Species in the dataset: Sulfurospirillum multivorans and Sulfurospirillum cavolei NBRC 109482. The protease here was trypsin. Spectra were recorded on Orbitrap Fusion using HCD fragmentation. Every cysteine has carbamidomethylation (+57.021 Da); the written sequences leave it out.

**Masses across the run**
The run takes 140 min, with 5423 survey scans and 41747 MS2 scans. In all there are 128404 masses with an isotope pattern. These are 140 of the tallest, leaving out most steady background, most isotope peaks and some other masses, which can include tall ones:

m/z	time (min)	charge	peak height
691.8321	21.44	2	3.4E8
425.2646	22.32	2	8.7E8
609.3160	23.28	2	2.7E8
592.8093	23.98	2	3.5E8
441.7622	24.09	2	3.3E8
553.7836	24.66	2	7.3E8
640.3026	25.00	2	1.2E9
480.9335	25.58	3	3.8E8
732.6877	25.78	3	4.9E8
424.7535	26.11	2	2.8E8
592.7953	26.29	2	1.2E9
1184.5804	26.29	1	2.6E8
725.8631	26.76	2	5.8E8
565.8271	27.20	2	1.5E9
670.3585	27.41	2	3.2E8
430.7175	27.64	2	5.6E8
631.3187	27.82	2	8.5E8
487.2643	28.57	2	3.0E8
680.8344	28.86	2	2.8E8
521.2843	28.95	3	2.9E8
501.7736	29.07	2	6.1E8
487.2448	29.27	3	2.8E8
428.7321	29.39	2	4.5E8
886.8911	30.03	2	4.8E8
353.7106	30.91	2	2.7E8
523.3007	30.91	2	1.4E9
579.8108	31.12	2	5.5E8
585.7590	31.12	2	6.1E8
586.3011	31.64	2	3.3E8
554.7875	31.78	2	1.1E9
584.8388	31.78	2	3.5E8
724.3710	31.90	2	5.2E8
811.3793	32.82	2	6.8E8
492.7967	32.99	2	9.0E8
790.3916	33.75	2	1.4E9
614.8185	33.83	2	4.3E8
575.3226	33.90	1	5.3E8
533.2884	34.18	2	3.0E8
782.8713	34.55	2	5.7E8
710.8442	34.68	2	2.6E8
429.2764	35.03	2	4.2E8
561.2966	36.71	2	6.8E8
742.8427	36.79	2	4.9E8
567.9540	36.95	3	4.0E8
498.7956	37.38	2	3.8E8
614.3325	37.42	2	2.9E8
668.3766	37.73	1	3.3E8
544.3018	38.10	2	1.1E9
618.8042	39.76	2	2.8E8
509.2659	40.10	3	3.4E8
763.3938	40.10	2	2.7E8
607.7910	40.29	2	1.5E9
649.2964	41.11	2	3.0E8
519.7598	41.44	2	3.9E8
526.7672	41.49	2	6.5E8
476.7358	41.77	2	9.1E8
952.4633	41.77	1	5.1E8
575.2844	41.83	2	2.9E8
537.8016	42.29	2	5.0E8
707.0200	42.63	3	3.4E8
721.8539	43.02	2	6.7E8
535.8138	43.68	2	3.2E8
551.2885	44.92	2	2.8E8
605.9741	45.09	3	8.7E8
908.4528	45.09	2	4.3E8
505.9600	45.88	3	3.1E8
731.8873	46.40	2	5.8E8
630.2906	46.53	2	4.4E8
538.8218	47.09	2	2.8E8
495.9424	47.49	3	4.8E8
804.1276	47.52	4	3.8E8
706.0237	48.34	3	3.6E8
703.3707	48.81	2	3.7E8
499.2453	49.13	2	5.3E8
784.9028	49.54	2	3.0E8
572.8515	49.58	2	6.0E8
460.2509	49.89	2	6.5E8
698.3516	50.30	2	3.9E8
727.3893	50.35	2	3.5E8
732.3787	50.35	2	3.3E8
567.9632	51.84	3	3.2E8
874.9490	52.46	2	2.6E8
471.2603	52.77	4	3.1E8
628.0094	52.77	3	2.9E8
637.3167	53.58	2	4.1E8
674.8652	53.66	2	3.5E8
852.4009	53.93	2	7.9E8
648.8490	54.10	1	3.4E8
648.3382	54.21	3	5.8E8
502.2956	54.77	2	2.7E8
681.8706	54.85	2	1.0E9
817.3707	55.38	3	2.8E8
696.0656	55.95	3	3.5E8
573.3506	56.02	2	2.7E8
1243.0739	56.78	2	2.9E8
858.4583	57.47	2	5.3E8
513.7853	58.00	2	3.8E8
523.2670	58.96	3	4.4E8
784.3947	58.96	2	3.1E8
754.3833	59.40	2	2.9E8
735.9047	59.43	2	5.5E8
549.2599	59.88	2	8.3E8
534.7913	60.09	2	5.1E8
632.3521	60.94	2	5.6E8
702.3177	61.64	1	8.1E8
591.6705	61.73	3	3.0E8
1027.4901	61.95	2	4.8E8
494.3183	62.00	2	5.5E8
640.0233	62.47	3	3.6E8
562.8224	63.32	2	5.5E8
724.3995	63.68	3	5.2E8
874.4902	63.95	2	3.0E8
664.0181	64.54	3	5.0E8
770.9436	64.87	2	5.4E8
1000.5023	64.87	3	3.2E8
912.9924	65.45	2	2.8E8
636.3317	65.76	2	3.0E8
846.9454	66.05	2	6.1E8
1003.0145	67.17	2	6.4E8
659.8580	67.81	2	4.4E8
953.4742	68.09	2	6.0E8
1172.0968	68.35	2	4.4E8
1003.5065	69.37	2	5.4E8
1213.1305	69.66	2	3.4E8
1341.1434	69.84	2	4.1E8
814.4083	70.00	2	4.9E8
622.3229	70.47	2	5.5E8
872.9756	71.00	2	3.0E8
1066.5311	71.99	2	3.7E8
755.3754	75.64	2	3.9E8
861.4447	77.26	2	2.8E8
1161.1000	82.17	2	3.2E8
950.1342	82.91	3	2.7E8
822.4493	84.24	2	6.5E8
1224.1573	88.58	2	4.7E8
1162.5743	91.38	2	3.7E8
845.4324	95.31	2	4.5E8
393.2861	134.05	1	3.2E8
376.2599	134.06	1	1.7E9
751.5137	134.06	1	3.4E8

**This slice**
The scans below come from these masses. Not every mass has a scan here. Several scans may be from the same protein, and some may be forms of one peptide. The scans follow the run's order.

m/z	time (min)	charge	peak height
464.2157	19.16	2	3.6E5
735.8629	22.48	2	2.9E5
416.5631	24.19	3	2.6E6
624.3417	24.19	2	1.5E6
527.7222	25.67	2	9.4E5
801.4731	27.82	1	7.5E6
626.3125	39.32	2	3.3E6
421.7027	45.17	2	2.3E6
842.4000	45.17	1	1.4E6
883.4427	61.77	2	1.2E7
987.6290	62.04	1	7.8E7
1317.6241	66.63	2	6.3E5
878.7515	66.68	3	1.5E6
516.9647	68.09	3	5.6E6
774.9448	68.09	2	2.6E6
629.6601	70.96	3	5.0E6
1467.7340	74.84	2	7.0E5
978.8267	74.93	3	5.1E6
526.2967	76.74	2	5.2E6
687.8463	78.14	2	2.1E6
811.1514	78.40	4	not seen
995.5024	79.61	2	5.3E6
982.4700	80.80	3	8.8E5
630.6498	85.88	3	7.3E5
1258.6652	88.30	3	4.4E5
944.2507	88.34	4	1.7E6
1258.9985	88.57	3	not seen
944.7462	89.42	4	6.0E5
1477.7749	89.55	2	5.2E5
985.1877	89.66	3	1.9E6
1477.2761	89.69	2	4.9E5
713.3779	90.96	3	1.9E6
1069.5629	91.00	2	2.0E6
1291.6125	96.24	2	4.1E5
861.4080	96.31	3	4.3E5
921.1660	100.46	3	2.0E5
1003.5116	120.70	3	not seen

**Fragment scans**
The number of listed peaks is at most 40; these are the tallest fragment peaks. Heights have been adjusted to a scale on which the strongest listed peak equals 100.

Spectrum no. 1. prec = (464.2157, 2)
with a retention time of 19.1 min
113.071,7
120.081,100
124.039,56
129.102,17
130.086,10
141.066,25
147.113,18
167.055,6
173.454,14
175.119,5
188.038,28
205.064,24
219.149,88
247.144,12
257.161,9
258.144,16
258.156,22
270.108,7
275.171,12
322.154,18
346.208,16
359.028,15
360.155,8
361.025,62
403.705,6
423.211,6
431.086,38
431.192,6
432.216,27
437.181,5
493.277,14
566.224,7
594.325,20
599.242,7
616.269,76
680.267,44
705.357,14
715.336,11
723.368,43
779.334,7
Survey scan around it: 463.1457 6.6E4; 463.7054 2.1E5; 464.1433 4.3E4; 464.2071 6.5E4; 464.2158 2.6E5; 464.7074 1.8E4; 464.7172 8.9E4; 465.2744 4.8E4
Ranked matches:
1) GM(ox)ETFAQK, confident, 99%
From: Tryptophan synthase alpha chain (trpA, A0AA86AJX5)
Labelled peaks: 147.113 (y(1) +K); 275.171 (y(2) +Q); 346.208 (y(3) +A); 493.277 (y(4) +F); 247.144 (y(4) 2+); 594.325 (y(5) +T); 723.368 (y(6) +E); 205.064 (b(2) +GM(ox)); 129.102 (y(1)-H2O); 130.086 (y(1)-NH3); 257.161 (y(2)-H2O); 258.144 (y(2)-NH3); 705.357 (y(6)-H2O); 141.066 (b(2)-CH4SO); 270.108 (b(3)-CH4SO); 432.216 (precursor-CH4SO 2+); 120.081 (imm(F))
Likely co-fragmented peptide: FVNEDM(ox)R, 2+, precursor 463.71. Ions: 175.119 (y(1)); 322.154 (y(2)); 437.181 (y(3)); 566.224 (y(4)); 680.267 (y(5)); 779.334 (y(6))

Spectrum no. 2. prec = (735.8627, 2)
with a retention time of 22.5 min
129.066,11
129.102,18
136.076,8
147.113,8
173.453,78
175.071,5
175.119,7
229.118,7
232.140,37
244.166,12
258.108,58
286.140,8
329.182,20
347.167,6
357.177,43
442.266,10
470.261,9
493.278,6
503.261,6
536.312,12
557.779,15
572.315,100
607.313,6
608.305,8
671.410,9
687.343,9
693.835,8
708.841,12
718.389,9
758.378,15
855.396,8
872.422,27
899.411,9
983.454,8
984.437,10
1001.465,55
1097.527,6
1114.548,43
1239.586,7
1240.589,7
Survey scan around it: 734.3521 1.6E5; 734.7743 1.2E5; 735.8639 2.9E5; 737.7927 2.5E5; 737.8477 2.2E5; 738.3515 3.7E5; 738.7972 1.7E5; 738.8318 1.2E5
Ranked matches:
1) AGEVIENADPKDGR, confident, 99%
From: MarR family transcriptional regulator (SMUL_0911, A0AA86AMG3)
Labelled peaks: 175.119 (y(1) +R); 232.140 (y(2) +G); 347.167 (y(3) +D); 572.315 (y(5) +PK); 687.343 (y(6) +D); 758.378 (y(7) +A); 872.422 (y(8) +N); 1001.465 (y(9) +E); 1114.548 (y(10) +I); 557.779 (y(10) 2+); 607.313 (y(11) 2+ +V); 129.066 (b(2) +AG); 258.108 (b(3) +E); 357.177 (b(4) +V); 470.261 (b(5) +I); 899.411 (b(9)); 1239.586 (b(12) +PKD); 855.396 (y(8)-NH3); 983.454 (y(9)-H2O); 984.437 (y(9)-NH3); 1097.527 (y(10)-NH3); 329.182 (a(4)); 442.266 (a(5)); 229.118 (internal EV); 286.140 (internal GEV); 1240.589 (b(12) isotope)

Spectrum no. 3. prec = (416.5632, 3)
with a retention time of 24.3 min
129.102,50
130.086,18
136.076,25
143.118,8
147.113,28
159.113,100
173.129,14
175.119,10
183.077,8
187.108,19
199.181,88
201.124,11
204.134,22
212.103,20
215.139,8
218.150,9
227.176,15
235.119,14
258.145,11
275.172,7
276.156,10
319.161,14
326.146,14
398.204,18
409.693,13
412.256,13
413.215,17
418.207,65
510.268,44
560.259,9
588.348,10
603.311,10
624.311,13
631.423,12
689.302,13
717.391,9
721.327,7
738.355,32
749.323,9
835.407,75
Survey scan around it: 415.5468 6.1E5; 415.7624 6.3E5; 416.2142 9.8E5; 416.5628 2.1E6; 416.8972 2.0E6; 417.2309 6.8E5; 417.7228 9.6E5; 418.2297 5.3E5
Ranked matches:
1) LISVPNNPHEK, confident, 99%
From: Lipoprotein (SMUL_0024, A0AA86AK19)
Labelled peaks: 147.113 (y(1) +K); 276.156 (y(2) +E); 413.215 (y(3) +H); 510.268 (y(4) +P); 624.311 (y(5) +N); 738.355 (y(6) +N); 835.407 (y(7) +P); 418.207 (y(7) 2+); 227.176 (b(2) +LI); 129.102 (y(1)-H2O); 130.086 (y(1)-NH3); 258.145 (y(2)-H2O); 721.327 (y(6)-NH3); 409.693 (y(7)-NH3 2+); 199.181 (a(2)); 159.113 (internal SV-CO); 173.129 (internal IS-CO); 187.108 (internal SV); 201.124 (internal IS); 212.103 (internal PN); 235.119 (internal PH); 326.146 (internal PNN); 398.204 (internal SVPN); 560.259 (internal PNNPH); 689.302 (internal PNNPHE)

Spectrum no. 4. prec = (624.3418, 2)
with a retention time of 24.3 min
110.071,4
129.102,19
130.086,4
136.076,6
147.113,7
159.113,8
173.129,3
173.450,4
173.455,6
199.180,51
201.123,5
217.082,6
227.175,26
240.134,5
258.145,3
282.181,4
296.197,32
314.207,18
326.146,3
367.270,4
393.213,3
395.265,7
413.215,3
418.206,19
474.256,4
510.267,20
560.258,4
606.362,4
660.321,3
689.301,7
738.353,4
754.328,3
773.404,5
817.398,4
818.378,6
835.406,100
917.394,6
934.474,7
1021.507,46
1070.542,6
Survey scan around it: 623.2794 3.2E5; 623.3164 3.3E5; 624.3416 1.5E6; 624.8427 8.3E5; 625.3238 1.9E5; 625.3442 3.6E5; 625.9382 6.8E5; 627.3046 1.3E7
The same neutral mass as scan 3, in a different charge state and at about the same time. Shared peaks include scan 3's b(2), y(1), y(3), y(4), y(6), y(7) and y(7) 2+.
Ranked matches:
1) LISVPNNPHEK, confident, 99%
From: Lipoprotein (SMUL_0024, A0AA86AK19)
Labelled peaks: 147.113 (y(1) +K); 413.215 (y(3) +HE); 510.267 (y(4) +P); 738.353 (y(6) +NN); 835.406 (y(7) +P); 418.206 (y(7) 2+); 934.474 (y(8) +V); 1021.507 (y(9) +S); 227.175 (b(2) +LI); 314.207 (b(3) +S); 129.102 (y(1)-H2O); 130.086 (y(1)-NH3); 258.145 (y(2)-H2O); 817.398 (y(7)-H2O); 818.378 (y(7)-NH3); 296.197 (b(3)-H2O); 395.265 (b(4)-H2O); 606.362 (b(6)-H2O); 199.180 (a(2)); 173.129 (internal IS-CO); 201.123 (internal IS); 326.146 (internal PNN); 560.258 (internal PNNPH); 689.301 (internal PNNPHE); 110.071 (imm(H))

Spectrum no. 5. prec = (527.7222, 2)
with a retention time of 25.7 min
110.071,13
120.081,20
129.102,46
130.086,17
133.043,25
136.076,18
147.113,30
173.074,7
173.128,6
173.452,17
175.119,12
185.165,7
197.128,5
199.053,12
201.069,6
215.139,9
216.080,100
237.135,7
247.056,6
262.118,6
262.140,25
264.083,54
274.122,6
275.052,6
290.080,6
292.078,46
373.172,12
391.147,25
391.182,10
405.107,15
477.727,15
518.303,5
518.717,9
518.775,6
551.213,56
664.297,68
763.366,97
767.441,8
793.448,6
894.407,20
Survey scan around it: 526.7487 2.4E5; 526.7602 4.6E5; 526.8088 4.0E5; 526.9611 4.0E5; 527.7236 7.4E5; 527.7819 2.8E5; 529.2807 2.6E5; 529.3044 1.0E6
Ranked matches:
1) CMVICEDK, confident, 99%
From: Agmatine deiminase family protein (SMUL_2216, A0AA86AN66)
Labelled peaks: 147.113 (y(1) +K); 262.140 (y(2) +D); 391.182 (y(3) +E); 551.213 (y(4) +C); 664.297 (y(5) +I); 763.366 (y(6) +V); 894.407 (y(7) +M); 292.078 (b(2) +CM); 391.147 (b(3) +V); 129.102 (y(1)-H2O); 130.086 (y(1)-NH3); 373.172 (y(3)-H2O); 133.043 (a(1)); 264.083 (a(2)); 518.717 (precursor-H2O 2+); 274.122 (internal IC); 290.080 (internal CE); 405.107 (internal CED)

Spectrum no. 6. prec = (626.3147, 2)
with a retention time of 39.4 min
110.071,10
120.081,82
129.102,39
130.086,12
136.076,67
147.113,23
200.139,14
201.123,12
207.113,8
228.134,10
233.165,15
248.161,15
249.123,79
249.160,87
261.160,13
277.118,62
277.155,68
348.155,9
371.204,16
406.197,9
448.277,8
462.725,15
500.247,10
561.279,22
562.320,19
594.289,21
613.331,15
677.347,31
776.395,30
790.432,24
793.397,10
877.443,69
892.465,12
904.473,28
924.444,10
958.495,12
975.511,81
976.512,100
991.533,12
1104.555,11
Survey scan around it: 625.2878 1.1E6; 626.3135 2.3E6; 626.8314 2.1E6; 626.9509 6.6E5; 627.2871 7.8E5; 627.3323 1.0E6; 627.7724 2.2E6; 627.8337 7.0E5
Ranked matches:
1) FEANLDNSITK, confident, 99%
From: Agmatine deiminase family protein (SMUL_2216, A0AA86AN66)
Labelled peaks: 147.113 (y(1) +K); 248.161 (y(2) +T); 448.277 (y(4) +SI); 562.320 (y(5) +N); 677.347 (y(6) +D); 790.432 (y(7) +L); 904.473 (y(8) +N); 975.511 (y(9) +A); 1104.555 (y(10) +E); 277.118 (b(2) +FE); 348.155 (b(3) +A); 129.102 (y(1)-H2O); 130.086 (y(1)-NH3); 249.123 (a(2)); 200.139 (internal NL-CO); 201.123 (internal SI); 228.134 (internal NL); 120.081 (imm(F)); 976.512 (y(9) isotope)

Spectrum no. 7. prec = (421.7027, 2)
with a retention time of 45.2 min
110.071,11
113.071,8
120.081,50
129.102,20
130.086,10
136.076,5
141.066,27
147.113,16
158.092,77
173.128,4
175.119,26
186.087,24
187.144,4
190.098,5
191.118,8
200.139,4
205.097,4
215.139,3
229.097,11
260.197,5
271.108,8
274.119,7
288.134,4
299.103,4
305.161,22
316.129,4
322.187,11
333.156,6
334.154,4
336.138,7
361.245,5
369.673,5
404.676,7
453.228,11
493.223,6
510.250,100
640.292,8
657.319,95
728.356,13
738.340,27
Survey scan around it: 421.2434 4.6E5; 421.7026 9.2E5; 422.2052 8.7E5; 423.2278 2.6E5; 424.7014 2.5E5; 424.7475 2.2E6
Ranked matches:
1) NAFGMFR, confident, 99%
From: Homoserine kinase (thrB, A0AA86E1C7)
Labelled peaks: 175.119 (y(1) +R); 322.187 (y(2) +F); 453.228 (y(3) +M); 510.250 (y(4) +G); 657.319 (y(5) +F); 728.356 (y(6) +A); 186.087 (b(2) +NA); 333.156 (b(3) +F); 493.223 (y(4)-NH3); 640.292 (y(5)-NH3); 316.129 (b(3)-NH3); 158.092 (a(2)); 305.161 (a(3)); 205.097 (internal FG); 336.138 (internal FGM); 120.081 (imm(F))

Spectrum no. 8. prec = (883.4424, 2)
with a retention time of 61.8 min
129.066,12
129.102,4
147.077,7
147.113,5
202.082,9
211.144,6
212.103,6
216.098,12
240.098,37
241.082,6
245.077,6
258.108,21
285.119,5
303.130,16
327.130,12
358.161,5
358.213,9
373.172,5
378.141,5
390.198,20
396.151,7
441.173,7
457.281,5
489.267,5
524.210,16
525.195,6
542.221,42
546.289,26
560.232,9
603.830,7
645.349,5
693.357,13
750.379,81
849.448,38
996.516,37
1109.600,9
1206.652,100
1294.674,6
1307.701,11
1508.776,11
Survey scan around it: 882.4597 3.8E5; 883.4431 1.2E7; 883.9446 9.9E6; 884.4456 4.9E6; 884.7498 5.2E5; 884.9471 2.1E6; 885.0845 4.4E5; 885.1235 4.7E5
Ranked matches:
1) EQSNTPLFVGFGVNEK, confident, 99%
From: Tryptophan synthase alpha chain (trpA, A0AA86AJX5)
Labelled peaks: 147.113 (y(1) +K); 390.198 (y(3) +NE); 489.267 (y(4) +V); 546.289 (y(5) +G); 693.357 (y(6) +F); 750.379 (y(7) +G); 849.448 (y(8) +V); 996.516 (y(9) +F); 1109.600 (y(10) +L); 1206.652 (y(11) +P); 603.830 (y(11) 2+); 1307.701 (y(12) +T); 1508.776 (y(14) +SN); 258.108 (b(2) +EQ); 560.232 (b(5) +SNT); 129.102 (y(1)-H2O); 373.172 (y(3)-NH3); 645.349 (y(12)-H2O 2+); 240.098 (b(2)-H2O); 241.082 (b(2)-NH3); 327.130 (b(3)-H2O); 441.173 (b(4)-H2O); 542.221 (b(5)-H2O); 202.082 (internal SN); 211.144 (internal PL); 216.098 (internal QS); 285.119 (internal SNT-H2O); 303.130 (internal SNT); 358.213 (internal PLF); 457.281 (internal PLFV)

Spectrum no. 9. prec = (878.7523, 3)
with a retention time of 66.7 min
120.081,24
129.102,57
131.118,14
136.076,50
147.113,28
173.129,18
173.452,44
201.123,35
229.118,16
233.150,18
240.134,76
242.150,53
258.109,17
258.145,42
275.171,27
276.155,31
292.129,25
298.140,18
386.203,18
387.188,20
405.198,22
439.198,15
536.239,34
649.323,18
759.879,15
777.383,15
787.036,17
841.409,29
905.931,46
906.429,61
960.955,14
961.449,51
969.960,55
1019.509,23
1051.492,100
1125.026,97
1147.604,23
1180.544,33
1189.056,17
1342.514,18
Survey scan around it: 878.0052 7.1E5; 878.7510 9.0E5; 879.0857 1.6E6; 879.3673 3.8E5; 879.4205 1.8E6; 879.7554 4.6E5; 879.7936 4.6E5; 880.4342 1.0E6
Ranked matches:
1) GSLQFYQEYNQEKIEQLMEEK, confident, 99%
From: Uncharacterized protein (SMUL_0669, A0AA86ALX0)
Labelled peaks: 147.113 (y(1) +K); 276.155 (y(2) +E); 405.198 (y(3) +E); 536.239 (y(4) +M); 649.323 (y(5) +L); 777.383 (y(6) +Q); 906.429 (y(7) +E); 1019.509 (y(8) +I); 1147.604 (y(9) +K); 759.879 (y(12) 2+ +NQE); 841.409 (y(13) 2+ +Y); 905.931 (y(14) 2+ +E); 969.960 (y(15) 2+ +Q); 1051.492 (y(16) 2+ +Y); 1125.026 (y(17) 2+ +F); 1189.056 (y(18) 2+ +Q); 258.145 (b(3) +GSL); 386.203 (b(4) +Q); 129.102 (y(1)-H2O); 387.188 (y(3)-H2O); 960.955 (y(15)-H2O 2+); 961.449 (y(15)-NH3 2+); 1180.544 (y(18)-NH3 2+); 240.134 (b(3)-H2O); 173.129 (internal SL-CO); 201.123 (internal SL); 242.150 (internal LQ); 258.109 (internal QE); 292.129 (internal YQ); 439.198 (internal QFY); 120.081 (imm(F)); 136.076 (imm(Y))

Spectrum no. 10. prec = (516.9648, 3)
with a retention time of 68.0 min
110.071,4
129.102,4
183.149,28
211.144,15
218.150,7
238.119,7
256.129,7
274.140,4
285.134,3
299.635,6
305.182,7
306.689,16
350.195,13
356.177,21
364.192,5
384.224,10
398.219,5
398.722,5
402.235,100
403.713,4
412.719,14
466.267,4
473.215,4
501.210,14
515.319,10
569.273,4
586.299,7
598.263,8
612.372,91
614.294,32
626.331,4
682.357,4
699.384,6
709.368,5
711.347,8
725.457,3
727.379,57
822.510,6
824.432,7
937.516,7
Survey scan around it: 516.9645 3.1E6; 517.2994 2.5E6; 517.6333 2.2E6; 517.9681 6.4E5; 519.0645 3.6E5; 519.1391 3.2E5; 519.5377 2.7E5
Ranked matches:
1) TDFHLLPLPLPSAK, confident, 99%
From: Agmatine deiminase family protein (SMUL_2216, A0AA86AN66)
Labelled peaks: 218.150 (y(2) +AK); 305.182 (y(3) +S); 402.235 (y(4) +P); 515.319 (y(5) +L); 612.372 (y(6) +P); 306.689 (y(6) 2+); 725.457 (y(7) +L); 822.510 (y(8) +P); 501.210 (b(4)); 614.294 (b(5) +L); 727.379 (b(6) +L); 364.192 (b(6) 2+); 824.432 (b(7) +P); 412.719 (b(7) 2+); 937.516 (b(8) +L); 129.102 (y(1)-H2O); 384.224 (y(4)-H2O); 709.368 (b(6)-H2O); 403.713 (b(7)-H2O 2+); 473.215 (a(4)); 586.299 (a(5)); 699.384 (a(6)); 183.149 (internal LP-CO); 211.144 (internal LP); 238.119 (internal PSA-H2O); 256.129 (internal PSA); 285.134 (internal FH); 398.219 (internal FHL); 466.267 (internal PLPSA); 110.071 (imm(H))

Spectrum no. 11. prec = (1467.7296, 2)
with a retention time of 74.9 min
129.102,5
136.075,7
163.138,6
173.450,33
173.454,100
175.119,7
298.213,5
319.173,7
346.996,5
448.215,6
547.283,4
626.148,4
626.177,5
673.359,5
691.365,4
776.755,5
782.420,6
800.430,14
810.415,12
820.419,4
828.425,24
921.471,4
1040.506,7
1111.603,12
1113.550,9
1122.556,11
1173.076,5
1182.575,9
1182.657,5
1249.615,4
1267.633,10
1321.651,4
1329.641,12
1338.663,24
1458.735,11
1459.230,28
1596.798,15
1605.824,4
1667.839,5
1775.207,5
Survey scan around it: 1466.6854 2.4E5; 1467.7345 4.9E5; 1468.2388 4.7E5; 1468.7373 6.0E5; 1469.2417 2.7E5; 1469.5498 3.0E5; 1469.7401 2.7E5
Ranked matches:
1) AILYETHPDNIAPAVFGGFTSSVVESGR, confident, 99%
From: Homoserine kinase (thrB, A0AA86E1C7)
Labelled peaks: 175.119 (y(1) +R); 319.173 (y(3) +SG); 448.215 (y(4) +E); 547.283 (y(5) +V); 820.419 (y(8) +SSV); 921.471 (y(9) +T); 1182.575 (y(12) +GGF); 1329.641 (y(13) +F); 1596.798 (y(16) +PAV); 1667.839 (y(17) +A); 1122.556 (y(22) 2+); 1173.076 (y(23) 2+ +T); 298.213 (b(3) +AIL); 691.365 (b(6) +YET); 828.425 (b(7) +H); 1040.506 (b(9) +PD); 1267.633 (b(11) +NI); 1338.663 (b(12) +A); 1605.824 (b(15) +PAV); 1113.550 (y(22)-H2O 2+); 673.359 (b(6)-H2O); 810.415 (b(7)-H2O); 1249.615 (b(11)-H2O); 1321.651 (b(12)-NH3); 800.430 (a(7)); 1458.735 (precursor-H2O 2+); 1459.230 (precursor-NH3 2+); 136.075 (imm(Y))

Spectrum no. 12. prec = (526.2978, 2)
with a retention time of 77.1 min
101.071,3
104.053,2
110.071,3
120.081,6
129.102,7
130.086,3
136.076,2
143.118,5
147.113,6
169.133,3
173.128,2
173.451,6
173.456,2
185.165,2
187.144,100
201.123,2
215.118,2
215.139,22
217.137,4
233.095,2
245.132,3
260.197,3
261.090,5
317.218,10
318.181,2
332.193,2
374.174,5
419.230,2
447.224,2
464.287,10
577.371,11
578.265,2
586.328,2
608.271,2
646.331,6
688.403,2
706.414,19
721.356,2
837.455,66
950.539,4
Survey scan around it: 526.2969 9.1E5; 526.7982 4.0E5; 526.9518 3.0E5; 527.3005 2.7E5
Ranked matches:
1) TLMELFGLK, confident, 99%
From: Agmatine deiminase family protein (SMUL_2216, A0AA86AN66)
Labelled peaks: 147.113 (y(1) +K); 260.197 (y(2) +L); 317.218 (y(3) +G); 464.287 (y(4) +F); 577.371 (y(5) +L); 706.414 (y(6) +E); 837.455 (y(7) +M); 419.230 (y(7) 2+); 950.539 (y(8) +L); 215.139 (b(2) +TL); 129.102 (y(1)-H2O); 130.086 (y(1)-NH3); 688.403 (y(6)-H2O); 187.144 (a(2)); 318.181 (a(3)); 217.137 (internal LM-CO); 233.095 (internal ME-CO); 245.132 (internal LM); 261.090 (internal ME); 374.174 (internal LME); 447.224 (internal ELFG); 104.053 (imm(M)); 120.081 (imm(F))

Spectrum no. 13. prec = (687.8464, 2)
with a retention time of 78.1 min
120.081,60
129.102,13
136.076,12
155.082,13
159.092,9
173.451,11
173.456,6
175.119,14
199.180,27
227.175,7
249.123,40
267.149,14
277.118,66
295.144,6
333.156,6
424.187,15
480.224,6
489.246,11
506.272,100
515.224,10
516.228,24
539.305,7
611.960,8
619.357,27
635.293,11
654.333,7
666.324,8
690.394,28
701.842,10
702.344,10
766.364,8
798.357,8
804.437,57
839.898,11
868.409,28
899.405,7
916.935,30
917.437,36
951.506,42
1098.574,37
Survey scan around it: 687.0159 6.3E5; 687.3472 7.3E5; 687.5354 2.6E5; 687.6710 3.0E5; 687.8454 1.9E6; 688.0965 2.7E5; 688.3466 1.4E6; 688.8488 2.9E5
Ranked matches:
1) FEFFNAIPFSR, confident, 99%
From: Homoserine kinase (thrB, A0AA86E1C7)
Labelled peaks: 175.119 (y(1) +R); 506.272 (y(4) +PFS); 619.357 (y(5) +I); 690.394 (y(6) +A); 804.437 (y(7) +N); 951.506 (y(8) +F); 1098.574 (y(9) +F); 277.118 (b(2) +FE); 424.187 (b(3) +F); 489.246 (y(4)-NH3); 249.123 (a(2)); 267.149 (internal FF-CO); 295.144 (internal FF); 333.156 (internal FNA); 480.224 (internal FFNA); 120.081 (imm(F))

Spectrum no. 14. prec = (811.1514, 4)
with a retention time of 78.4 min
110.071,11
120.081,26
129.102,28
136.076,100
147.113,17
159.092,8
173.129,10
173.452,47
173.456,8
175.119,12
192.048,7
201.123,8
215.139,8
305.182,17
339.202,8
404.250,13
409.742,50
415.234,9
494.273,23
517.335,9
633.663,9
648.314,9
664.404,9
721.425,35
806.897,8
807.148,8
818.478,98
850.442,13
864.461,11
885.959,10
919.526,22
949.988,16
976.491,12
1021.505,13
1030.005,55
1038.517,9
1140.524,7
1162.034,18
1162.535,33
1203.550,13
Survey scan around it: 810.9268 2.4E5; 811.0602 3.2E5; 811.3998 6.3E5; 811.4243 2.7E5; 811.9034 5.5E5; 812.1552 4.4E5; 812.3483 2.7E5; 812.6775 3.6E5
Ranked matches: unassigned

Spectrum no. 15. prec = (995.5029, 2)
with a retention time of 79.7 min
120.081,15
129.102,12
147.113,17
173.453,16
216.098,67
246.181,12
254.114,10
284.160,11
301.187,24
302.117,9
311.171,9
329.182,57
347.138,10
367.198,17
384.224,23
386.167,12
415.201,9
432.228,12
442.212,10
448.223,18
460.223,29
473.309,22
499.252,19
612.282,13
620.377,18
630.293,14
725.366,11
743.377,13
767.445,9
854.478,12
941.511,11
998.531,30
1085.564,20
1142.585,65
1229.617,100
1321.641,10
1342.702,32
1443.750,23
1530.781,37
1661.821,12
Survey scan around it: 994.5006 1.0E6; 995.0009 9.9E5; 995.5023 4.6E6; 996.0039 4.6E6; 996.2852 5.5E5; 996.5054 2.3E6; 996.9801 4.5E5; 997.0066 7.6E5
Ranked matches:
1) SGALMSTLSGSGSSFFNLVK, confident, 99%
From: Homoserine kinase (thrB, A0AA86E1C7)
Labelled peaks: 147.113 (y(1) +K); 246.181 (y(2) +V); 473.309 (y(4) +NL); 620.377 (y(5) +F); 767.445 (y(6) +F); 854.478 (y(7) +S); 941.511 (y(8) +S); 998.531 (y(9) +G); 1085.564 (y(10) +S); 1142.585 (y(11) +G); 1229.617 (y(12) +S); 1342.702 (y(13) +L); 1443.750 (y(14) +T); 1530.781 (y(15) +S); 1661.821 (y(16) +M); 216.098 (b(3) +SGA); 329.182 (b(4) +L); 460.223 (b(5) +M); 129.102 (y(1)-H2O); 311.171 (b(4)-H2O); 442.212 (b(5)-H2O); 630.293 (b(7)-H2O); 743.377 (b(8)-H2O); 301.187 (a(4)); 432.228 (a(5)); 120.081 (imm(F))

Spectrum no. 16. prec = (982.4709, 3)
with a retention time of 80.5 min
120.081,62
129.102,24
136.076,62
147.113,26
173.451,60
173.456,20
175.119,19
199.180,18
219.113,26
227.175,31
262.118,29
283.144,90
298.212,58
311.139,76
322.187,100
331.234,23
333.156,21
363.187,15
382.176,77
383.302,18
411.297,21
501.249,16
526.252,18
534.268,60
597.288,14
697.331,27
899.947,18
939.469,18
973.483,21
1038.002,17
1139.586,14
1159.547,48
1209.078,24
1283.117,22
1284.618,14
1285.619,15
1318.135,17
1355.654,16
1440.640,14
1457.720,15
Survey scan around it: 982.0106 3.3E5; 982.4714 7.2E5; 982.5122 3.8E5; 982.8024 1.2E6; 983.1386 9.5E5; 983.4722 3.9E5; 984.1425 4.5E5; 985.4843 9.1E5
Ranked matches:
1) YFAFVNEEFNNLNGFTVNKYPDFR, confident, 99%
From: Lipoprotein (SMUL_0024, A0AA86AK19)
Labelled peaks: 175.119 (y(1) +R); 322.187 (y(2) +F); 219.113 (y(3) 2+ +D); 534.268 (y(4) +P); 697.331 (y(5) +Y); 939.469 (y(7) +NK); 1139.586 (y(9) +TV); 1457.720 (y(12) +NGF); 899.947 (y(15) 2+ +NNL); 973.483 (y(16) 2+ +F); 1038.002 (y(17) 2+ +E); 1159.547 (y(19) 2+ +NE); 1209.078 (y(20) 2+ +V); 1318.135 (y(22) 2+ +AF); 311.139 (b(2) +YF); 382.176 (b(3) +A); 283.144 (a(2)); 262.118 (internal FN); 120.081 (imm(F)); 136.076 (imm(Y))

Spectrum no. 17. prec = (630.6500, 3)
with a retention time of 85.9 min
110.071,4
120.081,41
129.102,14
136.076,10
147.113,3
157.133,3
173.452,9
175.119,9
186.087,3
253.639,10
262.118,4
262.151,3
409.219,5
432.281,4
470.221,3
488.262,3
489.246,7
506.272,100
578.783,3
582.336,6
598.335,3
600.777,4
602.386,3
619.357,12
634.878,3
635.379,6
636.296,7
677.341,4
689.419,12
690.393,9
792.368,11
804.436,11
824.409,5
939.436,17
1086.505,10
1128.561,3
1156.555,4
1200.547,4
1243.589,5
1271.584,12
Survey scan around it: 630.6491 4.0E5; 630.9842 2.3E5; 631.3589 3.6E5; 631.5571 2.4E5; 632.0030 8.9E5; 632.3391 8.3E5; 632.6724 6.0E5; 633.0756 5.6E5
Compared with scan 13, the neutral mass is about 515.25 Da heavier. Shared peaks include scan 13's y(1), y(4), y(5), y(6) and y(7). Shifted by that mass: scan 13's b(2) to 792.368 (b(6) here), b(3) to 939.436 (b(7) here).
Ranked matches:
1) DPFRFEFFNAIPFSR, confident, 99%
From: Homoserine kinase (thrB, A0AA86E1C7)
Labelled peaks: 175.119 (y(1) +R); 262.151 (y(2) +S); 409.219 (y(3) +F); 506.272 (y(4) +P); 253.639 (y(4) 2+); 619.357 (y(5) +I); 690.393 (y(6) +A); 804.436 (y(7) +N); 792.368 (b(6)); 939.436 (b(7) +F); 470.221 (b(7) 2+); 1086.505 (b(8) +F); 1200.547 (b(9) +N); 600.777 (b(9) 2+); 1271.584 (b(10) +A); 636.296 (b(10) 2+); 488.262 (y(4)-H2O); 489.246 (y(4)-NH3); 1243.589 (a(10)); 186.087 (internal NA); 262.118 (internal FN); 677.341 (internal PFRFE); 824.409 (internal PFRFEF); 120.081 (imm(F))

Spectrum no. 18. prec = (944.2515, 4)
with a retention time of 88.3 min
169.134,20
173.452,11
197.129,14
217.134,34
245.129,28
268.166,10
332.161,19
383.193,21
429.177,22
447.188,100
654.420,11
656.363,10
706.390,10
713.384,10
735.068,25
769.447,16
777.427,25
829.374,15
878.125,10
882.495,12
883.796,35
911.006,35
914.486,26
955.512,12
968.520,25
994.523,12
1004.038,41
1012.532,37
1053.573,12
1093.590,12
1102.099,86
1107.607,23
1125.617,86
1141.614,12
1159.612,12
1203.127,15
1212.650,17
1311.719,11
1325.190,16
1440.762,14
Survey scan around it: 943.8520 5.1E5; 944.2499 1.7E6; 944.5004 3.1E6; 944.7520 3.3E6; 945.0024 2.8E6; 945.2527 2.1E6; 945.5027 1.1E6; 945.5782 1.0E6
Ranked matches:
1) EAGVDKLELGIPFSDPVADGPIIEVANLHALQNGFK, confident, 99%
From: Tryptophan synthase alpha chain (trpA, A0AA86AJX5)
Labelled peaks: 706.390 (y(6)); 777.427 (y(7) +A); 914.486 (y(8) +H); 1141.614 (y(10) +NL); 1212.650 (y(11) +A); 1311.719 (y(12) +V); 656.363 (y(12) 2+); 1440.762 (y(13) +E); 882.495 (y(16) 2+ +PII); 911.006 (y(17) 2+ +G); 968.520 (y(18) 2+ +D); 1004.038 (y(19) 2+ +A); 1053.573 (y(20) 2+ +V); 1102.099 (y(21) 2+ +P); 735.068 (y(21) 3+); 1159.612 (y(22) 2+ +D); 1203.127 (y(23) 2+ +S); 1325.190 (y(25) 2+ +PF); 883.796 (y(25) 3+); 713.384 (b(7)); 955.512 (b(9) +EL); 1012.532 (b(10) +G); 1125.617 (b(11) +I); 1093.590 (y(21)-NH3 2+); 994.523 (b(10)-H2O); 1107.607 (b(11)-H2O); 169.134 (internal PV-CO); 197.129 (internal PV); 217.134 (internal PF-CO); 245.129 (internal PF); 268.166 (internal GIP); 332.161 (internal PFS); 383.193 (internal DPVA); 447.188 (internal PFSD)

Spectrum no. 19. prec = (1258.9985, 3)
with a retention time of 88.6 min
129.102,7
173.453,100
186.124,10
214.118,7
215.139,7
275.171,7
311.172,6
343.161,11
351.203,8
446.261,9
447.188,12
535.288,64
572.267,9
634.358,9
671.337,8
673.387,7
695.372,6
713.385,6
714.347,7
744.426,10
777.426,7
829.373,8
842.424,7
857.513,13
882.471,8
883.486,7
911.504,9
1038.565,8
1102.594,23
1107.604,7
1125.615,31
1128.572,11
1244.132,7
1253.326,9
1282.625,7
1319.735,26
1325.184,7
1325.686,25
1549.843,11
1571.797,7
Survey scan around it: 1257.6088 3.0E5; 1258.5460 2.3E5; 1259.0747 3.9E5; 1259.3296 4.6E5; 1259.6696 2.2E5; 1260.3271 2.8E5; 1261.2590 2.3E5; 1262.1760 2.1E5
Ranked matches:
1) EAGVDKLELGIPFSDPVADGPIIEVAN(deam)LHALQNGFK, doubtful, 25%
2) EAGVDKLELGIPFSDPVADGPIIEVANLHALQN(deam)GFK, doubtful, 10%
These differ only in where the modification sits.
From: Tryptophan synthase alpha chain (trpA, A0AA86AJX5), if the peptide is right
Labelled peaks under the best match: 351.203 (y(3) +GFK); 777.426 (y(7)); 911.504 (y(17) 2+); 1102.594 (y(21) 2+); 1325.686 (y(25) 2+); 713.385 (b(7)); 842.424 (b(8) +E); 1125.615 (b(11) +LGI); 1571.797 (b(15)); 129.102 (y(1)-H2O); 695.372 (b(7)-H2O); 1107.604 (b(11)-H2O); 1253.326 (precursor-NH3 3+); 343.161 (internal AGVD); 447.188 (internal PFSD)

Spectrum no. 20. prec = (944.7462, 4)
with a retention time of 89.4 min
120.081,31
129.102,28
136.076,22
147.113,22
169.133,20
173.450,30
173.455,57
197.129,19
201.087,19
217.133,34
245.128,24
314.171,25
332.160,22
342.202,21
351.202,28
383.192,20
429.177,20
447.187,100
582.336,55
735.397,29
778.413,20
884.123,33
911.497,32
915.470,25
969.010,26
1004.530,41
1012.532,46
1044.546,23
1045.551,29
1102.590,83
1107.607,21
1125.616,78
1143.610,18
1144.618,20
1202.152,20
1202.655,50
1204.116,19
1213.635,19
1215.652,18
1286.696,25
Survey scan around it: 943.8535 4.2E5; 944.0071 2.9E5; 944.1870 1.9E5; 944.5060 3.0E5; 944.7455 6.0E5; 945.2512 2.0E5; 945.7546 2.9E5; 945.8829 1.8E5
Ranked matches:
1) EAGVDKLELGIPFSDPVADGPIIEVANLHALQN(deam)GFK via the M+1 peak, fairly confident, 85%
From: Tryptophan synthase alpha chain (trpA, A0AA86AJX5)
Labelled peaks: 147.113 (y(1) +K); 351.202 (y(3) +GF); 778.413 (y(7)); 915.470 (y(8) +H); 1213.635 (y(11) +ANL); 911.497 (y(17) 2+); 969.010 (y(18) 2+ +D); 1004.530 (y(19) 2+ +A); 1102.590 (y(21) 2+ +PV); 735.397 (y(21) 3+); 884.123 (y(25) 3+); 201.087 (b(2) +EA); 1012.532 (b(10)); 1125.616 (b(11) +I); 129.102 (y(1)-H2O); 1045.551 (y(20)-NH3 2+); 1107.607 (b(11)-H2O); 169.133 (internal PV-CO); 197.129 (internal PV); 217.133 (internal PF-CO); 245.128 (internal PF); 332.160 (internal PFS); 342.202 (internal IEV); 383.192 (internal DPVA); 447.187 (internal PFSD); 120.081 (imm(F))

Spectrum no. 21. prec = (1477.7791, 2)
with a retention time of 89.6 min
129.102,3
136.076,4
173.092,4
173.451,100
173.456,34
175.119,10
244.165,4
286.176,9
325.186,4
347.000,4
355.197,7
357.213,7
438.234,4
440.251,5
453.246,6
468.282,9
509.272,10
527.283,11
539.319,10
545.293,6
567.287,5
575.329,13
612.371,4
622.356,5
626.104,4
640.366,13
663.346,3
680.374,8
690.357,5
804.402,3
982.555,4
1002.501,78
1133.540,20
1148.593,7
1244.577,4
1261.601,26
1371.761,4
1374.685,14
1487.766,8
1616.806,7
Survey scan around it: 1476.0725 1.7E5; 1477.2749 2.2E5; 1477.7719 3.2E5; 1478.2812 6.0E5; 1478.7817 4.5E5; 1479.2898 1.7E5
Ranked matches:
1) TALATSLPNLQNIELIQMPTNDTWIR via the M+1 peak, confident, 99%
From: Agmatine deiminase family protein (SMUL_2216, A0AA86AN66)
Labelled peaks: 175.119 (y(1) +R); 575.329 (y(4) +TWI); 690.357 (y(5) +D); 804.402 (y(6) +N); 1002.501 (y(8) +PT); 1133.540 (y(9) +M); 1261.601 (y(10) +Q); 1374.685 (y(11) +I); 1487.766 (y(12) +L); 1616.806 (y(13) +E); 1148.593 (y(19) 2+); 173.092 (b(2) +TA); 286.176 (b(3) +L); 357.213 (b(4) +A); 545.293 (b(6) +TS); 982.555 (b(10)); 1244.577 (y(10)-NH3); 440.251 (b(5)-H2O); 527.283 (b(6)-H2O); 640.366 (b(7)-H2O); 325.186 (internal LPN); 453.246 (internal PNLQ); 567.287 (internal PNLQN); 680.374 (internal PNLQNI)

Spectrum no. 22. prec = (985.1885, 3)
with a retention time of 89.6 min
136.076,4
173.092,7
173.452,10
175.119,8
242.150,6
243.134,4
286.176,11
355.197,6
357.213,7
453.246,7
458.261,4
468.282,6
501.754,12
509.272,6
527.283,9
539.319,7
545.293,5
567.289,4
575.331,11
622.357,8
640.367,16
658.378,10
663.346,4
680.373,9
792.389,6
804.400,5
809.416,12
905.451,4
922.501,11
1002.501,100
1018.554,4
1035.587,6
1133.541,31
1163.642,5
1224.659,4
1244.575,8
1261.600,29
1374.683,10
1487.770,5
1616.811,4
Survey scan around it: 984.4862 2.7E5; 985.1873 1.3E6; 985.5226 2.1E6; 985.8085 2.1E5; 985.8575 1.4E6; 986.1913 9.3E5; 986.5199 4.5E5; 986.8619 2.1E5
Ranked matches:
1) TALATSLPNLQNIELIQMPTNDTWIR, confident, 99%
From: Agmatine deiminase family protein (SMUL_2216, A0AA86AN66)
Labelled peaks: 175.119 (y(1) +R); 575.331 (y(4) +TWI); 804.400 (y(6) +ND); 905.451 (y(7) +T); 1002.501 (y(8) +P); 501.754 (y(8) 2+); 1133.541 (y(9) +M); 1261.600 (y(10) +Q); 1374.683 (y(11) +I); 1487.770 (y(12) +L); 1616.811 (y(13) +E); 173.092 (b(2) +TA); 286.176 (b(3) +L); 357.213 (b(4) +A); 458.261 (b(5) +T); 545.293 (b(6) +S); 658.378 (b(7) +L); 1224.659 (b(12)); 1244.575 (y(10)-NH3); 527.283 (b(6)-H2O); 640.367 (b(7)-H2O); 242.150 (internal LQ); 243.134 (internal IE); 453.246 (internal PNLQ); 567.289 (internal PNLQN); 680.373 (internal PNLQNI)

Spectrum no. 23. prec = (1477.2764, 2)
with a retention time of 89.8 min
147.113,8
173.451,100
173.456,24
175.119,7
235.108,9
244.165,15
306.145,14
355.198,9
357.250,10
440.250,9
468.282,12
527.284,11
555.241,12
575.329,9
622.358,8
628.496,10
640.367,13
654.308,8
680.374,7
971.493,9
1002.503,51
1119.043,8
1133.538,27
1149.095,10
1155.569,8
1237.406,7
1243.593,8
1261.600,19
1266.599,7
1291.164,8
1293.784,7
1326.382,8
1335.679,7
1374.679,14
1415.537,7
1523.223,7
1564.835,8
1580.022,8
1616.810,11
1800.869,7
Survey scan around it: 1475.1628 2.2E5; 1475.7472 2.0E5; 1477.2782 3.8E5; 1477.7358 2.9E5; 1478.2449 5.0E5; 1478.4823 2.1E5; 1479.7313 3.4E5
Same neutral mass as scan 22, in a different charge state and at about the same time. Recurring here: scan 22's y(1), y(4), y(8), y(9), y(10), y(11) and y(13).
Ranked matches:
1) TALATSLPNLQNIELIQMPTNDTWIR, fairly confident, 90%
From: Agmatine deiminase family protein (SMUL_2216, A0AA86AN66)
Labelled peaks: 175.119 (y(1) +R); 575.329 (y(4) +TWI); 1002.503 (y(8)); 1133.538 (y(9) +M); 1261.600 (y(10) +Q); 1374.679 (y(11) +I); 1616.810 (y(13) +EL); 1243.593 (y(10)-H2O); 440.250 (b(5)-H2O); 527.284 (b(6)-H2O); 640.367 (b(7)-H2O); 680.374 (internal PNLQNI)

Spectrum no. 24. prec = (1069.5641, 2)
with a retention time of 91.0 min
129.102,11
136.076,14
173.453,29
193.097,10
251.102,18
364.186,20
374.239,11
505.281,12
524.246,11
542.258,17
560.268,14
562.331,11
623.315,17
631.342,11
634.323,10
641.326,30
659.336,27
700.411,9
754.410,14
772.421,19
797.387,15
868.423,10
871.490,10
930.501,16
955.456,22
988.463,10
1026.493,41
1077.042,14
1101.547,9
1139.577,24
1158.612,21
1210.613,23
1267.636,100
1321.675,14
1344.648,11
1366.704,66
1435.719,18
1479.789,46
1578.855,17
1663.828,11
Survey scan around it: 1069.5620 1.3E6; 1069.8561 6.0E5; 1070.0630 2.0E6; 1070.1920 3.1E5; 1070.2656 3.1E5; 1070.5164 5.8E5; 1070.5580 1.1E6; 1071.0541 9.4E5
Ranked matches:
1) GLGSSSAVIVGAIASAYEMAGVK, confident, 99%
From: Homoserine kinase (thrB, A0AA86E1C7)
Labelled peaks: 374.239 (y(4)); 505.281 (y(5) +M); 634.323 (y(6) +E); 797.387 (y(7) +Y); 868.423 (y(8) +A); 955.456 (y(9) +S); 1026.493 (y(10) +A); 1139.577 (y(11) +I); 1210.613 (y(12) +A); 1267.636 (y(13) +G); 1366.704 (y(14) +V); 1479.789 (y(15) +I); 1578.855 (y(16) +V); 560.268 (b(7)); 659.336 (b(8) +V); 772.421 (b(9) +I); 871.490 (b(10) +V); 129.102 (y(1)-H2O); 542.258 (b(7)-H2O); 641.326 (b(8)-H2O); 754.410 (b(9)-H2O); 631.342 (a(8)); 136.076 (imm(Y))
Likely co-fragmented peptide: SYLIDLNYDITEAANIGVR, 2+, precursor 1070.55. Ions: 251.102 (b(2)); 364.186 (b(3)); 700.411 (y(7)); 930.501 (y(9)); 1158.612 (y(11)); 1321.675 (y(12)); 1435.719 (y(13)); 1663.828 (y(15))

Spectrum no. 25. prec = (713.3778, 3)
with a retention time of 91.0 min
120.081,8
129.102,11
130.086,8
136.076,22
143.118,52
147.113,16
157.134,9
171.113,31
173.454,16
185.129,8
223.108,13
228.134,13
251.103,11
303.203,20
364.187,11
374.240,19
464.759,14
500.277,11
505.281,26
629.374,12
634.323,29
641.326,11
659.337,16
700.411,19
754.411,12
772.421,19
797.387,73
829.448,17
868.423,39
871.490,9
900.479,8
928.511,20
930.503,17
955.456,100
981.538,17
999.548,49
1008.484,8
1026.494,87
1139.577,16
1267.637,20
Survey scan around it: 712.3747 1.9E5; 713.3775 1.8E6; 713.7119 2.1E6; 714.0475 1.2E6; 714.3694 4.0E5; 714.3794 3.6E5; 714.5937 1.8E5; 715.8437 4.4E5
Same neutral mass as scan 24, in a different charge state and at about the same time. Shared peaks include that scan's y(5), y(6), y(7), y(8), y(9), y(10), y(11) and y(13).
Ranked matches:
1) GLGSSSAVIVGAIASAYEMAGVK, confident, 99%
From: Homoserine kinase (thrB, A0AA86E1C7)
Labelled peaks: 147.113 (y(1) +K); 303.203 (y(3) +GV); 374.240 (y(4) +A); 505.281 (y(5) +M); 634.323 (y(6) +E); 797.387 (y(7) +Y); 868.423 (y(8) +A); 955.456 (y(9) +S); 1026.494 (y(10) +A); 1139.577 (y(11) +I); 1267.637 (y(13) +GA); 171.113 (b(2) +GL); 228.134 (b(3) +G); 659.337 (b(8)); 772.421 (b(9) +I); 871.490 (b(10) +V); 928.511 (b(11) +G); 999.548 (b(12) +A); 129.102 (y(1)-H2O); 130.086 (y(1)-NH3); 1008.484 (y(10)-H2O); 641.326 (b(8)-H2O); 754.411 (b(9)-H2O); 981.538 (b(12)-H2O); 143.118 (a(2)); 157.134 (internal AI-CO); 185.129 (internal AI); 136.076 (imm(Y))
Likely co-fragmented peptide: SYLIDLNYDITEAANIGVR, 3+, precursor 714.04. Ions: 251.103 (b(2)); 364.187 (b(3)); 629.374 (y(6)); 700.411 (y(7)); 829.448 (y(8)); 930.503 (y(9))

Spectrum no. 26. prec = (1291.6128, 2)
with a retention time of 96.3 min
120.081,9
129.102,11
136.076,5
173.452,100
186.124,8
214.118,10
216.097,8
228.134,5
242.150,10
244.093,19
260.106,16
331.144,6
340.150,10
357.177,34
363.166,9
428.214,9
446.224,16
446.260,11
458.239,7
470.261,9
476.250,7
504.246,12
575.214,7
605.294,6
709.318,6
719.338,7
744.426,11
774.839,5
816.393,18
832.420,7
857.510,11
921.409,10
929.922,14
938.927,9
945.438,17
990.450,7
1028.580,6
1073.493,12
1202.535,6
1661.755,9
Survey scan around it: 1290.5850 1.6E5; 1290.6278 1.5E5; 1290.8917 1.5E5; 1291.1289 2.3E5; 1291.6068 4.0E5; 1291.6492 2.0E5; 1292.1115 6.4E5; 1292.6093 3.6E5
Ranked matches:
1) MQAEDKLEQENTMLNTFLQDLA, confident, 99%
From: Uncharacterized protein (SMUL_0669, A0AA86ALX0)
Labelled peaks: 446.224 (y(4)); 260.106 (b(2) +MQ); 331.144 (b(3) +A); 575.214 (b(5) +ED); 816.393 (b(7) +KL); 945.438 (b(8) +E); 1073.493 (b(9) +Q); 1202.535 (b(10) +E); 709.318 (b(12) 2+ +NT); 774.839 (b(13) 2+ +M); 1661.755 (b(14) +L); 938.927 (b(16) 2+ +NT); 428.214 (y(4)-H2O); 929.922 (b(16)-H2O 2+); 357.177 (internal LQD); 363.166 (internal NTF); 470.261 (internal LQDL); 476.250 (internal LNTF); 504.246 (internal FLQD); 120.081 (imm(F))

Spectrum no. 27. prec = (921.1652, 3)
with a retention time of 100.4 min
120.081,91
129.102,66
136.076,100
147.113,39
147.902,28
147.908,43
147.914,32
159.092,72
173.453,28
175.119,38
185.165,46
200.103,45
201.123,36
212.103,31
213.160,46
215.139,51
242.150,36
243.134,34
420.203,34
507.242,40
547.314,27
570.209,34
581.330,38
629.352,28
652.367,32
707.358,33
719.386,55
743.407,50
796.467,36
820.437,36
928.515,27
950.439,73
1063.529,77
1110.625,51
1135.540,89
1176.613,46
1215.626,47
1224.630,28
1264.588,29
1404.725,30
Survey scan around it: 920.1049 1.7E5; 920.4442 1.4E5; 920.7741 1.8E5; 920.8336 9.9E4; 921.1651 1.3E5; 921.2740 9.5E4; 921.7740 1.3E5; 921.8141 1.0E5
Ranked matches:
1) VRGVDGVIVGSAFVEVLLNESLSGSEK via the M+1 peak, confident, 99%
From: Tryptophan synthase alpha chain (trpA, A0AA86AJX5)
Labelled peaks: 147.113 (y(1) +K); 420.203 (y(4) +GSE); 507.242 (y(5) +S); 707.358 (y(7) +SL); 950.439 (y(9) +NE); 1063.529 (y(10) +L); 1176.613 (y(11) +L); 1404.725 (y(13) +EV); 796.467 (b(8)); 1110.625 (b(12)); 629.352 (b(13) 2+ +F); 743.407 (b(15) 2+ +VE); 129.102 (y(1)-H2O); 1215.626 (y(24)-H2O 2+); 120.081 (b(2)-NH3 2+); 185.165 (internal VI-CO); 201.123 (internal SL); 213.160 (internal VI)

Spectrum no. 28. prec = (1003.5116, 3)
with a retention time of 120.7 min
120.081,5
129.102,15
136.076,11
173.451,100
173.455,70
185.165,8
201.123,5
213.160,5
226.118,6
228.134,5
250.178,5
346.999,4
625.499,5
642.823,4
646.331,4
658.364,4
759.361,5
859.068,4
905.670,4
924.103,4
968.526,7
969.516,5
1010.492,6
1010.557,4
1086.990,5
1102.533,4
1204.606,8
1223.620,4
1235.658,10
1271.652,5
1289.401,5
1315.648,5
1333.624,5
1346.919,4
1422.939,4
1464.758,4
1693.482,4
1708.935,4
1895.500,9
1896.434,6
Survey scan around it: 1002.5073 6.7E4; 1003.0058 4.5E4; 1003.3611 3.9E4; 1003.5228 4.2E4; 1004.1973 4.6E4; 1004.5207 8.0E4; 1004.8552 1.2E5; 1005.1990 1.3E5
Ranked matches: not identified

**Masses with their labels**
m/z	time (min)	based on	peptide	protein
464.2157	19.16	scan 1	GM(ox)ETFAQK	trpA
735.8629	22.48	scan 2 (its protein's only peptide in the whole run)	AGEVIENADPKDGR	MarR family transcriptional regulator (A0AA86AMG3) (rests on one peptide)
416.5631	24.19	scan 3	LISVPNNPHEK	Lipoprotein (A0AA86AK19)
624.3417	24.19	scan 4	LISVPNNPHEK	Lipoprotein (A0AA86AK19)
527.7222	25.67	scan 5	CMVICEDK	Agmatine deiminase family protein (A0AA86AN66)
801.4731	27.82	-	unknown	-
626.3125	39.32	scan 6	FEANLDNSITK	Agmatine deiminase family protein (A0AA86AN66)
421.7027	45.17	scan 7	NAFGMFR	thrB
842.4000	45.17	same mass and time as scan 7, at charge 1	NAFGMFR	thrB
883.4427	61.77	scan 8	EQSNTPLFVGFGVNEK	trpA
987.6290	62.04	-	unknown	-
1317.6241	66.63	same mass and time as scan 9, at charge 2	GSLQFYQEYNQEKIEQLMEEK	Uncharacterized protein (A0AA86ALX0)
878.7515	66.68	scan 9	GSLQFYQEYNQEKIEQLMEEK	Uncharacterized protein (A0AA86ALX0)
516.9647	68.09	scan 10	TDFHLLPLPLPSAK	Agmatine deiminase family protein (A0AA86AN66)
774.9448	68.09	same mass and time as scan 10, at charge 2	TDFHLLPLPLPSAK	Agmatine deiminase family protein (A0AA86AN66)
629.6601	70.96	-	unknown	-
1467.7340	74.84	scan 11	AILYETHPDNIAPAVFGGFTSSVVESGR	thrB
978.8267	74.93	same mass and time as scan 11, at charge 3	AILYETHPDNIAPAVFGGFTSSVVESGR	thrB
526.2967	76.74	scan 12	TLMELFGLK	Agmatine deiminase family protein (A0AA86AN66)
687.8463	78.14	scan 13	FEFFNAIPFSR	thrB
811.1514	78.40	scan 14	unknown	-
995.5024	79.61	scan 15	SGALMSTLSGSGSSFFNLVK	thrB
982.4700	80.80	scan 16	YFAFVNEEFNNLNGFTVNKYPDFR	Lipoprotein (A0AA86AK19)
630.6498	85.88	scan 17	DPFRFEFFNAIPFSR	thrB
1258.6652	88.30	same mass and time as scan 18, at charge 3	EAGVDKLELGIPFSDPVADGPIIEVANLHALQNGFK	trpA
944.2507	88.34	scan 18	EAGVDKLELGIPFSDPVADGPIIEVANLHALQNGFK	trpA
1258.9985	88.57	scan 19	EAGVDKLELGIPFSDPVADGPIIEVAN(deam)LHALQNGFK (only a guess)	trpA, if the peptide is right
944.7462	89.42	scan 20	EAGVDKLELGIPFSDPVADGPIIEVANLHALQN(deam)GFK via the M+1 peak	trpA
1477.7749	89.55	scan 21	TALATSLPNLQNIELIQMPTNDTWIR via the M+1 peak	Agmatine deiminase family protein (A0AA86AN66)
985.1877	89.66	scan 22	TALATSLPNLQNIELIQMPTNDTWIR	Agmatine deiminase family protein (A0AA86AN66)
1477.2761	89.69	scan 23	TALATSLPNLQNIELIQMPTNDTWIR	Agmatine deiminase family protein (A0AA86AN66)
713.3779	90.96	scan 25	GLGSSSAVIVGAIASAYEMAGVK	thrB
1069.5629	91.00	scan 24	GLGSSSAVIVGAIASAYEMAGVK	thrB
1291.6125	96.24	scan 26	MQAEDKLEQENTMLNTFLQDLA	Uncharacterized protein (A0AA86ALX0)
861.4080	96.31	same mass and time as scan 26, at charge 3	MQAEDKLEQENTMLNTFLQDLA	Uncharacterized protein (A0AA86ALX0)
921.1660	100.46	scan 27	VRGVDGVIVGSAFVEVLLNESLSGSEK via the M+1 peak	trpA
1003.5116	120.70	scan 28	unknown	-

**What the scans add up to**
- Scans 1, 8, 18, 20 and 27: 4 peptides of Tryptophan synthase alpha chain (trpA, A0AA86AJX5). These scans cover residues 27-62, 92-99, 182-197 and 203-229 of its 246 residues. Scan 19 may belong here too.
- Scans 3, 4 and 16: 2 peptides of Lipoprotein (SMUL_0024, A0AA86AK19). These scans cover residues 25-35 and 81-104 of its 179 residues.
- Scans 5, 6, 10, 12, 21, 22 and 23: 5 peptides of Agmatine deiminase family protein (SMUL_2216, A0AA86AN66). These scans cover residues 50-83, 110-120, 176-184 and 241-254 of its 330 residues.
- Scans 7, 11, 13, 15, 17, 24 and 25: 6 peptides of Homoserine kinase (thrB, A0AA86E1C7). These scans cover residues 73-110, 120-147, 240-259 and 272-278 of its 294 residues.
- Scans 9 and 26: 2 peptides of Uncharacterized protein (SMUL_0669, A0AA86ALX0). These scans cover residues 74-94 and 139-160 of its 160 residues.